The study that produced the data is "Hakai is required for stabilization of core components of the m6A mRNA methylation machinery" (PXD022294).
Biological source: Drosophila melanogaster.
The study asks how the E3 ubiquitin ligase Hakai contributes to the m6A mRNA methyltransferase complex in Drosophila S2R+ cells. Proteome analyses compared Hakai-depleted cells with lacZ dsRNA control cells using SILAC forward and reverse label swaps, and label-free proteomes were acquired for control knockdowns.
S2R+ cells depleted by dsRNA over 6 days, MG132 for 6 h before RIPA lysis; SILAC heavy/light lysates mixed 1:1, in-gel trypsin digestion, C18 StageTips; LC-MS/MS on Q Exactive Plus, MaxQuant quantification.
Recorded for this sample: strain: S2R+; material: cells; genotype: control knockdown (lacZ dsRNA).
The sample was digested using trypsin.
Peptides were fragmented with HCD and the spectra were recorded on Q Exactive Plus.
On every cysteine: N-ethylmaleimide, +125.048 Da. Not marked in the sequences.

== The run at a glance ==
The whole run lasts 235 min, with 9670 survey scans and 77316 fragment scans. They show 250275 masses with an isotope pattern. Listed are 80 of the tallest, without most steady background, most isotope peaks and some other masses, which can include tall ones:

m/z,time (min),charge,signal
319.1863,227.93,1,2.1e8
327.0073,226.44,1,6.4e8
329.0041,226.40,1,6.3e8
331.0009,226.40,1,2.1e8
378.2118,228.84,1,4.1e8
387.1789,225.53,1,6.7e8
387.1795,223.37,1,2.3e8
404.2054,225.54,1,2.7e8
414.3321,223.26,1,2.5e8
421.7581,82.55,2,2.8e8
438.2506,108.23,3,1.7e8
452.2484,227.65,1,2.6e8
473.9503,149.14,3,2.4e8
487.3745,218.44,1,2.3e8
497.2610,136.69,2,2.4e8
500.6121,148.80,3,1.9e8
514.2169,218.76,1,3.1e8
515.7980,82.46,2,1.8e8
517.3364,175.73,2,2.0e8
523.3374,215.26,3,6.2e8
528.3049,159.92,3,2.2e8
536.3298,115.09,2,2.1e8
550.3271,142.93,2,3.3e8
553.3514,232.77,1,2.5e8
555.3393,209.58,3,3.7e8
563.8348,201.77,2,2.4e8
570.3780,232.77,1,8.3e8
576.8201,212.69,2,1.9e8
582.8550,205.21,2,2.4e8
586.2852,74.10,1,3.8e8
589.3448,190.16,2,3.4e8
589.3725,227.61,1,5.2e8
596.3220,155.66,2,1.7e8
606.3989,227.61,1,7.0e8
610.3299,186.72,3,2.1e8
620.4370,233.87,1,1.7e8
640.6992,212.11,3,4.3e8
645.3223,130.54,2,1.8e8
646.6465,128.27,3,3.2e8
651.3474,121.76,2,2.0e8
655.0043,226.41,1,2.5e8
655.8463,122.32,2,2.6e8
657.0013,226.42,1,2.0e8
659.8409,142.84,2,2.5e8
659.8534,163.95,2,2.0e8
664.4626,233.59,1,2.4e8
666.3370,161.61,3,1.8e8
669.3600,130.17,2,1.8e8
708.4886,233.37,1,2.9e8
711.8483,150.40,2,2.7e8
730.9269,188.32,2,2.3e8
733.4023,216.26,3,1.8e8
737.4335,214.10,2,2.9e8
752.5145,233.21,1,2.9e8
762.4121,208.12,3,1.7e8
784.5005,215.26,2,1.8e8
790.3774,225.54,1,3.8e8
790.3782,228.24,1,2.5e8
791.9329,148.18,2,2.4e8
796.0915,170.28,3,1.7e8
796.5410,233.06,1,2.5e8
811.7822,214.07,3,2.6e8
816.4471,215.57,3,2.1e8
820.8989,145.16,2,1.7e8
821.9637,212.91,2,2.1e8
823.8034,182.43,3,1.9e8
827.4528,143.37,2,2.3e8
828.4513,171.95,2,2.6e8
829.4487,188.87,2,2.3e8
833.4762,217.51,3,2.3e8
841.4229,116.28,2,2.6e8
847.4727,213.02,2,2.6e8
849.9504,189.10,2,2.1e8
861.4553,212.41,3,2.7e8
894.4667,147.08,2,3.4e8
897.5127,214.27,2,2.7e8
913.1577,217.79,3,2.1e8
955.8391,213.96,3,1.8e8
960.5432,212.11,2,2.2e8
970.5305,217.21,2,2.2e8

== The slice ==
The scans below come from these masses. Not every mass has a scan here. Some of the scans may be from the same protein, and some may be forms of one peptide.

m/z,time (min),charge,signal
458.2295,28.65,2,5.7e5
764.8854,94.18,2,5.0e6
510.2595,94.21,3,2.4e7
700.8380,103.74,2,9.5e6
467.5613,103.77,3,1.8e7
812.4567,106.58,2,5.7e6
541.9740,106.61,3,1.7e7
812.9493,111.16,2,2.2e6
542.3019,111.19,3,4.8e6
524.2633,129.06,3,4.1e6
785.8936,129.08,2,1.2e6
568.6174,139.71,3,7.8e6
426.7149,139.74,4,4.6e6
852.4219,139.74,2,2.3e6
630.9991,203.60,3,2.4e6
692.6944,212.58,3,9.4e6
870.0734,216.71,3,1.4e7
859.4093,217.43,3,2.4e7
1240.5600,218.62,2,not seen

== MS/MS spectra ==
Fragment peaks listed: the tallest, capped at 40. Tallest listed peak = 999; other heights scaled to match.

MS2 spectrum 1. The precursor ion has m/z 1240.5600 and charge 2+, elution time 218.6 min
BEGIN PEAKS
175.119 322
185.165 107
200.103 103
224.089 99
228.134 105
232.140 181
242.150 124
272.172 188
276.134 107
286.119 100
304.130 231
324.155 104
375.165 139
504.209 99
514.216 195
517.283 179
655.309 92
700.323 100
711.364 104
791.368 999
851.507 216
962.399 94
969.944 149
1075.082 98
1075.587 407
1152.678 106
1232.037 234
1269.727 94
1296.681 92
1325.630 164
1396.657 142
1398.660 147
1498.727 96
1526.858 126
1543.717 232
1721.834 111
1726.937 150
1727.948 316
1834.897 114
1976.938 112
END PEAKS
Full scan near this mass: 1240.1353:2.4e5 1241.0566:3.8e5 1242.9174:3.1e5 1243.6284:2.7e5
Putative IDs:
  CLAELEDFINEVW(diox)EDREGR (weak, 40%)
Protein: Eukaryotic translation initiation factor 3 subunit C (eIF3c, A1ZAX1), if the peptide is right
Peak annotations: y1 (175.12), y2 (232.14), y4 (517.28), b5 (655.31), y12^2 (791.37), y7-NH3 (962.40), y15^2 (969.94), prec-NH3^2 (1232.04)

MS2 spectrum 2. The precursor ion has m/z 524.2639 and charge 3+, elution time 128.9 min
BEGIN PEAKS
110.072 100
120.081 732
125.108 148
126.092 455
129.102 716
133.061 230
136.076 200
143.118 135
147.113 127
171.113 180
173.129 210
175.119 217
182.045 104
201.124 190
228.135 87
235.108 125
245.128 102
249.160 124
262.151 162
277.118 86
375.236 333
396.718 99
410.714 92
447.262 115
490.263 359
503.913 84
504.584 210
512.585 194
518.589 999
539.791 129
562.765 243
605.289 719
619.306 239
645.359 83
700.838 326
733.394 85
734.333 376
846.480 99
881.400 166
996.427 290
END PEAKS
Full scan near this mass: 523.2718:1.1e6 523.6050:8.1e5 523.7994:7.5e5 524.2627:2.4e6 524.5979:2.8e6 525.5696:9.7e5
Putative IDs:
  (ac)-KYIKDFEDDLSR (strong, 90%)
Protein: Eukaryotic translation initiation factor 3 subunit C (eIF3c, A1ZAX1)
Peak annotations: imm F (120.08), imm Y (136.08), a1 (143.12), b1 (171.11), internal LS-CO (173.13), y1 (175.12), internal LS (201.12), y2-NH3 (245.13), y2 (262.15), internal FE (277.12), y3 (375.24), b6-NH3^2 (410.71), b3 (447.26), y4 (490.26), prec-NH3^3 (518.59), y9^2 (562.77), y5 (605.29), y10^2 (619.31), y11^2 (700.84), y6 (734.33), y7 (881.40), y8 (996.43)

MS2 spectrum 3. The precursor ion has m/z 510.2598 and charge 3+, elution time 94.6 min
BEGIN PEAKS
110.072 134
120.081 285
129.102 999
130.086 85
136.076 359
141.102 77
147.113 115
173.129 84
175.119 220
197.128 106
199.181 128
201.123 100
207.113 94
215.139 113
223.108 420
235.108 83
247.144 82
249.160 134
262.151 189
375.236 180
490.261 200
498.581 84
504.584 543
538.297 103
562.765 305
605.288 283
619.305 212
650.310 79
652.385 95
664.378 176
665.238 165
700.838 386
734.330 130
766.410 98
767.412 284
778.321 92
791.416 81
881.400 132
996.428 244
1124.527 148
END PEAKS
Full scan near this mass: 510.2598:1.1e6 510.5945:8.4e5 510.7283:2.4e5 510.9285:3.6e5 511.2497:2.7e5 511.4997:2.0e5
Against scan 2, this peptide measures about 42.01 Da lighter. Recurring here: scan 2's y4, y5, y6, y7, y8, y9^2, y10^2 and y11^2.
Putative IDs:
  KYIKDFEDDLSR (very strong, 99%)
Protein: Eukaryotic translation initiation factor 3 subunit C (eIF3c, A1ZAX1)
Peak annotations: imm F (120.08), imm Y (136.08), internal LS-CO (173.13), y1 (175.12), internal LS (201.12), y2 (262.15), y3 (375.24), y4 (490.26), prec-NH3^3 (504.58), y9^2 (562.77), y5 (605.29), y10^2 (619.31), y11^2 (700.84), y6 (734.33), y7 (881.40), y8 (996.43), y9 (1124.53)

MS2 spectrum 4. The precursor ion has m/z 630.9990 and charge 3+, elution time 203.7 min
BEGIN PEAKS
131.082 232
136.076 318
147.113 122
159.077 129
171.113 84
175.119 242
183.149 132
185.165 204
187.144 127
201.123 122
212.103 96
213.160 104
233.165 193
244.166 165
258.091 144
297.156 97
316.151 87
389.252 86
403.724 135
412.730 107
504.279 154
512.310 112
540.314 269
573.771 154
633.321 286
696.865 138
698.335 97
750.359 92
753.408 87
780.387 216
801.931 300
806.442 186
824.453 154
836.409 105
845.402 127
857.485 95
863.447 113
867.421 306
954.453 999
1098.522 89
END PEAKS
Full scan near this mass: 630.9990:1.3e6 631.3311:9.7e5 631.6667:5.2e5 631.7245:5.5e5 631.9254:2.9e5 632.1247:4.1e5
Putative IDs:
  (ac)-IKDIPNTLSSFEDLTR (strong, 85%)
Protein: Eukaryotic translation initiation factor 3 subunit C (eIF3c, A1ZAX1)
Peak annotations: y1 (175.12), internal LS (201.12), internal PN (212.10), y3 (389.25), b7-H2O^2 (403.72), b7^2 (412.73), y4 (504.28), b4 (512.31), y5 (633.32), y6 (780.39), b7-H2O (806.44), b7 (824.45), y7 (867.42), y8 (954.45)

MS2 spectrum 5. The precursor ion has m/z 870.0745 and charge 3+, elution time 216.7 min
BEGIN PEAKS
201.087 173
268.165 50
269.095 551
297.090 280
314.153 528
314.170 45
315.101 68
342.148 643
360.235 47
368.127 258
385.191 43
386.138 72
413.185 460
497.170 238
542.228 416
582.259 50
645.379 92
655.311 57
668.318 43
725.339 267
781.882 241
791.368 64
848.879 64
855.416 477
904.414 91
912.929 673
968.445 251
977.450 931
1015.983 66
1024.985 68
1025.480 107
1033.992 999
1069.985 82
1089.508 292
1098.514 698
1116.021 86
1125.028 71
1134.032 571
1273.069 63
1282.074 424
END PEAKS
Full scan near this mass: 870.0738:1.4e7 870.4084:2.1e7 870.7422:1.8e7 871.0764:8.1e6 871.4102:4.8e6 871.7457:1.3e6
Putative IDs:
  CLAELEDFINEVW(diox)EDREGRK (moderate, 80%)
Protein: Eukaryotic translation initiation factor 3 subunit C (eIF3c, A1ZAX1), if the peptide is right
Peak annotations: internal AE (201.09), a2 (314.15), internal LAE (314.17), b2 (342.15), y3 (360.24), a3 (385.19), b3 (413.19), b4 (542.23), y5 (645.38), b5 (655.31), y10^2 (668.32), y11^2 (725.34), y12^2 (781.88), y13^2 (855.42), y14-NH3^2 (904.41), y14^2 (912.93), y15-H2O^2 (968.45), y15^2 (977.45), y16-H2O^2 (1024.99), y16-NH3^2 (1025.48), y16^2 (1033.99), y8-H2O (1089.51), y17^2 (1098.51), y18-H2O^2 (1125.03), y18^2 (1134.03)

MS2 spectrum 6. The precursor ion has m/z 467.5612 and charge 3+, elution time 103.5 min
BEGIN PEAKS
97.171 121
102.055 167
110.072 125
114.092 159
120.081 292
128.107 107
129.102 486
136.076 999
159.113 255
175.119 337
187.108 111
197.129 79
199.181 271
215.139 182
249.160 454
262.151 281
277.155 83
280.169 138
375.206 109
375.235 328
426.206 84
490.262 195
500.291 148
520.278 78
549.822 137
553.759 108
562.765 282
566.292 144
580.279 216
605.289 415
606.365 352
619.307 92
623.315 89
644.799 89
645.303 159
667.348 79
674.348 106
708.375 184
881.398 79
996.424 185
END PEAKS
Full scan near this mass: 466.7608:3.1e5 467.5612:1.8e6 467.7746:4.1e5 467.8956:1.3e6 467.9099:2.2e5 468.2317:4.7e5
Compared with scan 3, the neutral mass is about 128.10 Da lighter. Shared peaks include scan 3's y2, y3, y4, y5, y7, y8, y9^2 and y10^2.
Putative IDs:
  YIKDFEDDLSR (very strong, 99%)
Protein: Eukaryotic translation initiation factor 3 subunit C (eIF3c, A1ZAX1)
Peak annotations: imm E (102.06), imm F (120.08), imm Y (136.08), y1 (175.12), a2 (249.16), y2 (262.15), b2 (277.16), y3 (375.24), y4 (490.26), b4 (520.28), y9-H2O^2 (553.76), y9^2 (562.77), y5 (605.29), y10^2 (619.31), b5 (667.35), y7 (881.40), y8 (996.42)

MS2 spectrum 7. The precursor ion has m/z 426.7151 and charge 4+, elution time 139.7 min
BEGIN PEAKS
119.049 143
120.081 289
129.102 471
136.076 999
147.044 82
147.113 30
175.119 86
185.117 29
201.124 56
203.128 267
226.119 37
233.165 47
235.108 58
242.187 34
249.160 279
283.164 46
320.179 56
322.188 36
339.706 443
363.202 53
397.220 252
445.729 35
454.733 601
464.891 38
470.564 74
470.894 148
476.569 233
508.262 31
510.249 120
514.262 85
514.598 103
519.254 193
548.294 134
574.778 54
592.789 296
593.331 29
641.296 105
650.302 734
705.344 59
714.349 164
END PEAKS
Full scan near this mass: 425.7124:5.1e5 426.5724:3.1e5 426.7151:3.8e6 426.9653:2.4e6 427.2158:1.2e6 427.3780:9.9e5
Putative IDs:
  YIKDFEDDLSRFR (very strong, 99%)
Protein: Eukaryotic translation initiation factor 3 subunit C (eIF3c, A1ZAX1)
Peak annotations: imm F (120.08), imm Y (136.08), y1 (175.12), internal LS (201.12), b3^2 (203.13), internal IK (242.19), a2 (249.16), y4^2 (283.16), y2 (322.19), y5^2 (339.71), y6^2 (397.22), y7-H2O^2 (445.73), y7^2 (454.73), y11^3 (476.57), y8-H2O^2 (510.25), y12^3 (514.26), y12^3 iso1 (514.60), y8^2 (519.25), y4-NH3 (548.29), y9^2 (592.79), y10-H2O^2 (641.30), y10^2 (650.30), y11-H2O^2 (705.34), y11^2 (714.35)

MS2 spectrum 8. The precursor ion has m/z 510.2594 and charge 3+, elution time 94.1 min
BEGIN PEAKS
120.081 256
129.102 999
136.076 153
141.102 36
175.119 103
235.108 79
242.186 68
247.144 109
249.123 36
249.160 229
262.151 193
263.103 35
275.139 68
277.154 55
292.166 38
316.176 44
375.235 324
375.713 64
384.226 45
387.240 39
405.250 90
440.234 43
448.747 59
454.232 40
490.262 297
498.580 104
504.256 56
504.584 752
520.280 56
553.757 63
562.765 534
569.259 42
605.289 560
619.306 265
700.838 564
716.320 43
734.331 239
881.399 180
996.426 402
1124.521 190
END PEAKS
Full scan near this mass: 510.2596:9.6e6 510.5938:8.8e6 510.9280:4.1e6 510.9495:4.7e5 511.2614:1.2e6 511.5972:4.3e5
Same precursor as scan 3 and at about the same time. Shared peaks include scan 3's y5, y6, y7, y8, y9, y9^2, y10^2 and y11^2.
Putative IDs:
  KYIKDFEDDLSR (very strong, 99%)
Protein: Eukaryotic translation initiation factor 3 subunit C (eIF3c, A1ZAX1)
Peak annotations: imm F (120.08), imm Y (136.08), y1 (175.12), internal DF-CO (235.11), internal IK (242.19), internal YI-CO (249.16), y2 (262.15), internal DF (263.10), b2-NH3 (275.14), internal YI (277.15), b2 (292.17), b5-NH3^2 (316.18), y3 (375.24), b3-H2O (387.24), b3 (405.25), b7-NH3^2 (454.23), y4 (490.26), prec-H2O^3 (504.26), prec-NH3^3 (504.58), internal YIKD (520.28), y9-H2O^2 (553.76), y9^2 (562.77), b9-NH3^2 (569.26), y5 (605.29), y10^2 (619.31), y11^2 (700.84), y6-H2O (716.32), y6 (734.33), y7 (881.40), y8 (996.43), y9 (1124.52)

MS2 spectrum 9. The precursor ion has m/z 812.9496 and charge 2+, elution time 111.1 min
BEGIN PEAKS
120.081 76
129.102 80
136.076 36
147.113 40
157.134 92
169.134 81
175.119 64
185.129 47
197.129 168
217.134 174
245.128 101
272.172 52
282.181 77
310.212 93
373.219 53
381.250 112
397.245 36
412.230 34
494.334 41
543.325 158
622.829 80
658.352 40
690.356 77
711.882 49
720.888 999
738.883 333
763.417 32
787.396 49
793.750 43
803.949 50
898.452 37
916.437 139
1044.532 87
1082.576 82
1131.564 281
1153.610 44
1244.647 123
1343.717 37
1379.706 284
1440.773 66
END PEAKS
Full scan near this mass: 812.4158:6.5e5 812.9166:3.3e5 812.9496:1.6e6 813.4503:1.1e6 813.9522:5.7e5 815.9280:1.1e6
Putative IDs:
  ALPVISKEEN(deam)GITPR (very strong, 99%)
Protein: Eukaryotic translation initiation factor 3 subunit C (eIF3c, A1ZAX1)
Peak annotations: a2 (157.13), internal PV-CO (169.13), y1 (175.12), b2 (185.13), internal PV (197.13), y2 (272.17), b3 (282.18), internal LPV (310.21), y3 (373.22), b4 (381.25), internal PVIS (397.25), b5 (494.33), y5 (543.33), y11^2 (622.83), y6 (658.35), y13-H2O^2 (711.88), y13^2 (720.89), y7 (787.40), prec-H2O^2 (803.95), y8 (916.44), y9 (1044.53), b10 (1082.58), y10 (1131.56), y11 (1244.65), y12 (1343.72), y13 (1440.77)

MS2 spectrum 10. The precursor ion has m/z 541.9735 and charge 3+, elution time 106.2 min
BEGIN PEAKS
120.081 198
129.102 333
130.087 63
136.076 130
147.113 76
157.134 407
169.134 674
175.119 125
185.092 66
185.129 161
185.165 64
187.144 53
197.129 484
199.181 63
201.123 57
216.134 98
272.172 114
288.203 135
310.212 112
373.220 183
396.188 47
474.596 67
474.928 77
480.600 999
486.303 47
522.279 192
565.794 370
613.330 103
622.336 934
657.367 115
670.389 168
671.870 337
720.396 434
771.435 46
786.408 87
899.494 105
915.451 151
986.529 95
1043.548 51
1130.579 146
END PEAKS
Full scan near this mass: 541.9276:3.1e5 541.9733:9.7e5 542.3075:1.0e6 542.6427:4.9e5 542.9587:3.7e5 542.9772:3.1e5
Compared with scan 9, the neutral mass is about 0.99 Da lighter. The peaks in common include that scan's b2, y1, y2 and y3. Shifted by that mass: scan 9's y6 to 657.37, y7 to 786.41, y8 to 915.45, y9 to 1043.55, y10 to 1130.58.
Putative IDs:
  ALPVISKEENGITPR (very strong, 99%)
Protein: Eukaryotic translation initiation factor 3 subunit C (eIF3c, A1ZAX1)
Peak annotations: a2 (157.13), internal PV-CO (169.13), y1 (175.12), b2 (185.13), internal PV (197.13), internal IS (201.12), internal SK (216.13), y2 (272.17), internal LPV (310.21), y3 (373.22), y13^3 (480.60), y4 (486.30), y9^2 (522.28), y10^2 (565.79), y11-H2O^2 (613.33), y11^2 (622.34), y6 (657.37), y12^2 (671.87), y13^2 (720.40), y7 (786.41), y8 (915.45), y9 (1043.55), y10 (1130.58)

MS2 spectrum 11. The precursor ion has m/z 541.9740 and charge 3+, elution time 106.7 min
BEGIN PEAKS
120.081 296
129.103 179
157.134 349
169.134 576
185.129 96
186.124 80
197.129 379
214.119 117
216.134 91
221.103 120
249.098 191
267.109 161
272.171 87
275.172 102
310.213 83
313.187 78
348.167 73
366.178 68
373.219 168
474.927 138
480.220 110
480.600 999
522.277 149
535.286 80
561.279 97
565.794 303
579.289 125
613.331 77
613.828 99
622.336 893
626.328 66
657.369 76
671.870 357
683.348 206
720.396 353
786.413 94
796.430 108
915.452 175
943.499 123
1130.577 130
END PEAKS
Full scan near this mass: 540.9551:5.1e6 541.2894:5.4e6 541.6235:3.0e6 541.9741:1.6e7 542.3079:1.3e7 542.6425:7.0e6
Same precursor as scan 10 and at about the same time. The peaks in common include scan 10's y8, y9^2, y10, y10^2, y11^2, y12^2, y13^2 and y13^3.
Putative IDs:
  ALPVISKEENGITPR (very strong, 99%)
Protein: Eukaryotic translation initiation factor 3 subunit C (eIF3c, A1ZAX1)
Peak annotations: a2 (157.13), internal PV-CO (169.13), b2 (185.13), internal PV (197.13), internal SK (216.13), y2 (272.17), internal LPV (310.21), y3 (373.22), y13^3 (480.60), y9^2 (522.28), y10^2 (565.79), y11-H2O^2 (613.33), y11-NH3^2 (613.83), y11^2 (622.34), y6 (657.37), y12^2 (671.87), y13^2 (720.40), y7 (786.41), y8 (915.45), y10 (1130.58)

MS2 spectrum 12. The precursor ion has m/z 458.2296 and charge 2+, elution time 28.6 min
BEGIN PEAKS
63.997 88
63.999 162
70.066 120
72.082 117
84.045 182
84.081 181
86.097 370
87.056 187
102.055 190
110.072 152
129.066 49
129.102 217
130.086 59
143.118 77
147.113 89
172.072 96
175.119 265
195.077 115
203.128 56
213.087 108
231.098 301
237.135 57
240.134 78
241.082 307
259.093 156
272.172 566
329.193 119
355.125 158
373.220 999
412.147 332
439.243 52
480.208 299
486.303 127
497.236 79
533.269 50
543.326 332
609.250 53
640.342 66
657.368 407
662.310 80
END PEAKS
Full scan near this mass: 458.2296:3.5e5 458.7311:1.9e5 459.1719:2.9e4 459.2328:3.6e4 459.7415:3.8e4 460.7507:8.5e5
Compared with scan 10, this peptide measures about 708.45 Da lighter. The peaks in common include that scan's y1, y2, y3, y4 and y6.
Putative IDs:
  EENGITPR (very strong, 99%)
Protein: Eukaryotic translation initiation factor 3 subunit C (eIF3c, A1ZAX1)
Peak annotations: imm P (70.07), imm E-H2O (84.05), imm L/I (86.10), imm N (87.06), a1 (102.06), internal NG (172.07), y1 (175.12), a2 (231.10), b2-H2O (241.08), b2 (259.09), y2 (272.17), b3-H2O (355.13), y3 (373.22), b4-H2O (412.15), y4 (486.30), y5 (543.33), y6-NH3 (640.34), y6 (657.37)

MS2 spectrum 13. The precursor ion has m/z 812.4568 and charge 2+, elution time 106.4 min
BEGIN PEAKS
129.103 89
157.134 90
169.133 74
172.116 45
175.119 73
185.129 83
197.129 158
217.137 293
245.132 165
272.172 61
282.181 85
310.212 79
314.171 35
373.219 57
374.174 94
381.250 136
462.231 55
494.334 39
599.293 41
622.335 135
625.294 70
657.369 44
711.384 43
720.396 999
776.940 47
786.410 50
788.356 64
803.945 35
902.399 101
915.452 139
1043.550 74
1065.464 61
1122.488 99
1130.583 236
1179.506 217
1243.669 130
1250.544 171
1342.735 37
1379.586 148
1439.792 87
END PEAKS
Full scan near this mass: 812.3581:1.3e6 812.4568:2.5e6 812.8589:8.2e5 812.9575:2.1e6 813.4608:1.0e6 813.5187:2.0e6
The same neutral mass as scan 10, at another charge and at about the same time. Shared peaks include that scan's y3, y6, y7, y8, y9, y10, y11^2 and y13^2.
Putative IDs:
  ALPVISKEENGITPR (very strong, 99%)
Protein: Eukaryotic translation initiation factor 3 subunit C (eIF3c, A1ZAX1)
Peak annotations: a2 (157.13), internal PV-CO (169.13), y1 (175.12), b2 (185.13), internal PV (197.13), y2 (272.17), b3 (282.18), internal LPV (310.21), y3 (373.22), b4 (381.25), b5 (494.33), y11^2 (622.34), y6 (657.37), y13^2 (720.40), y14^2 (776.94), y7 (786.41), prec-NH3^2 (803.95), y8 (915.45), y9 (1043.55), y10 (1130.58), y11 (1243.67), y12 (1342.74), y13 (1439.79)

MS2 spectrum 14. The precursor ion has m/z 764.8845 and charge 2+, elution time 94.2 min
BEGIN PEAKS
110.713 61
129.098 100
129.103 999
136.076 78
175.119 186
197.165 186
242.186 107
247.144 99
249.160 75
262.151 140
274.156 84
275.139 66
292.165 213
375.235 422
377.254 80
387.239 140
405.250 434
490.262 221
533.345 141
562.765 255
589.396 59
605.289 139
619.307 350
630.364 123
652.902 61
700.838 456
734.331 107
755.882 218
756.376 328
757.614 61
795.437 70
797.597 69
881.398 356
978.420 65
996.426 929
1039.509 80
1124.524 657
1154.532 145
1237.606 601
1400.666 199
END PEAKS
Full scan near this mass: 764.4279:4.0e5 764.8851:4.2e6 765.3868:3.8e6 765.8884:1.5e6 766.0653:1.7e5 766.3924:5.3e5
Same neutral mass as scan 8, at another charge and at about the same time. Recurring here: that scan's y5, y6, y7, y8, y9, y9^2, y10^2 and y11^2.
Putative IDs:
  KYIKDFEDDLSR (very strong, 99%)
Protein: Eukaryotic translation initiation factor 3 subunit C (eIF3c, A1ZAX1)
Peak annotations: imm Y (136.08), y1 (175.12), internal IK (242.19), y2 (262.15), b2-H2O (274.16), b2-NH3 (275.14), b2 (292.17), y3 (375.24), a3 (377.25), b3-H2O (387.24), b3 (405.25), y4 (490.26), b4 (533.35), y9^2 (562.77), y5 (605.29), y10^2 (619.31), b5-H2O (630.36), y11^2 (700.84), y6 (734.33), prec-H2O^2 (755.88), prec-NH3^2 (756.38), b6 (795.44), y7 (881.40), y8-H2O (978.42), y8 (996.43), b8 (1039.51), y9 (1124.52), b9 (1154.53), y10 (1237.61), y11 (1400.67)

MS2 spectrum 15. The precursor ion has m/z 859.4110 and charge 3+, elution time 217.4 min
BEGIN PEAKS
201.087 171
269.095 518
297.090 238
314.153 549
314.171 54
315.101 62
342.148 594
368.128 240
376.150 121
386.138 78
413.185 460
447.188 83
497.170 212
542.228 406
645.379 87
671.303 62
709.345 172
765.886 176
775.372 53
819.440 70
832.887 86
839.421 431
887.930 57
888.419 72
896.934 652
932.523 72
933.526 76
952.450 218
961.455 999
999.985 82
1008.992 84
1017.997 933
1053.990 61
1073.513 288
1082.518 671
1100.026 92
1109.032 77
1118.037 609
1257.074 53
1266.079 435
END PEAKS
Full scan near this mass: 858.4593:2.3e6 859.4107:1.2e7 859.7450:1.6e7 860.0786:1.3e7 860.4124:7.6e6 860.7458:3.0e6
Putative IDs:
  CLAELEDFINEVWEDREGRK (strong, 90%)
Protein: Eukaryotic translation initiation factor 3 subunit C (eIF3c, A1ZAX1)
Peak annotations: internal AE (201.09), a2 (314.15), internal LAE (314.17), b2 (342.15), b3 (413.19), b4 (542.23), y5 (645.38), y11^2 (709.35), y12^2 (765.89), y13^2 (839.42), y14-H2O^2 (887.93), y14-NH3^2 (888.42), y14^2 (896.93), y15-H2O^2 (952.45), y15^2 (961.46), y16-H2O^2 (1008.99), y16^2 (1018.00), y17-H2O^2 (1073.51), y17^2 (1082.52), y18-H2O^2 (1109.03), y18^2 (1118.04)

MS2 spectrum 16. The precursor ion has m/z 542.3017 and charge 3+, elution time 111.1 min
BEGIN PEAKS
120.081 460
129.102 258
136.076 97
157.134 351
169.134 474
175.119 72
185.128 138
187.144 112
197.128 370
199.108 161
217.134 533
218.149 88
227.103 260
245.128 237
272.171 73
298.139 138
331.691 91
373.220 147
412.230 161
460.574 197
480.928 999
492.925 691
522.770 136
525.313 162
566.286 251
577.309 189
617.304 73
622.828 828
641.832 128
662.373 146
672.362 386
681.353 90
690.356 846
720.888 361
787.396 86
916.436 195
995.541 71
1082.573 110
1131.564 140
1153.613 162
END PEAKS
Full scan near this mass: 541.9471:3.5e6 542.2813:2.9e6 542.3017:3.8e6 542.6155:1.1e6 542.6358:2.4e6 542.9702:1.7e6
Same neutral mass as scan 9, in a different charge state and at about the same time. The peaks in common include scan 9's y1, y2, y3, y7, y8, y10, y11^2 and y13^2.
Putative IDs:
  ALPVISKEEN(deam)GITPR (strong, 95%)
Protein: Eukaryotic translation initiation factor 3 subunit C (eIF3c, A1ZAX1)
Peak annotations: a2 (157.13), y1 (175.12), b2 (185.13), y2 (272.17), y3 (373.22), y13^3 (480.93), y9^2 (522.77), y5-H2O (525.31), y10^2 (566.29), y11^2 (622.83), y12^2 (672.36), y13^2 (720.89), y7 (787.40), y8 (916.44), b10 (1082.57), y10 (1131.56)

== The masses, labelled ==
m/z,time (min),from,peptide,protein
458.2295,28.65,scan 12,EENGITPR,eIF3c
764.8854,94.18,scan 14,KYIKDFEDDLSR,eIF3c
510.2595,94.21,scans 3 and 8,KYIKDFEDDLSR,eIF3c
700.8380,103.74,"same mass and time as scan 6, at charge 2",YIKDFEDDLSR,eIF3c
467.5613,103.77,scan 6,YIKDFEDDLSR,eIF3c
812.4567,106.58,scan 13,ALPVISKEENGITPR,eIF3c
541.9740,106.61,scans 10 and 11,ALPVISKEENGITPR,eIF3c
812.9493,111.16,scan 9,ALPVISKEEN(deam)GITPR,eIF3c
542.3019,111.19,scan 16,ALPVISKEEN(deam)GITPR,eIF3c
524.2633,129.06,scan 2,(ac)-KYIKDFEDDLSR,eIF3c
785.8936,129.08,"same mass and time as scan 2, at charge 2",(ac)-KYIKDFEDDLSR,eIF3c
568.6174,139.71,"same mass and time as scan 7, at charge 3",YIKDFEDDLSRFR,eIF3c
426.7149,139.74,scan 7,YIKDFEDDLSRFR,eIF3c
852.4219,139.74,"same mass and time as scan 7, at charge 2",YIKDFEDDLSRFR,eIF3c
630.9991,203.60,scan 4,(ac)-IKDIPNTLSSFEDLTR,eIF3c
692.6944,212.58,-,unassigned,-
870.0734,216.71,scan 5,CLAELEDFINEVW(diox)EDREGRK (uncertain),"eIF3c, if the peptide is right"
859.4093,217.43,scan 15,CLAELEDFINEVWEDREGRK,eIF3c
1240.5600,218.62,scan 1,CLAELEDFINEVW(diox)EDREGR (only a guess),"eIF3c, if the peptide is right"

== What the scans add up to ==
- Scans 2, 3, 4, 6, 7, 8, 9, 10, 11, 12, 13, 14, 15 and 16: 7 peptides of Eukaryotic translation initiation factor 3 subunit C (eIF3c, A1ZAX1). These scans cover residues 68-83, 88-102, 107-126 and 145-158 of its 910 residues. Scans 1 and 5 may belong here too.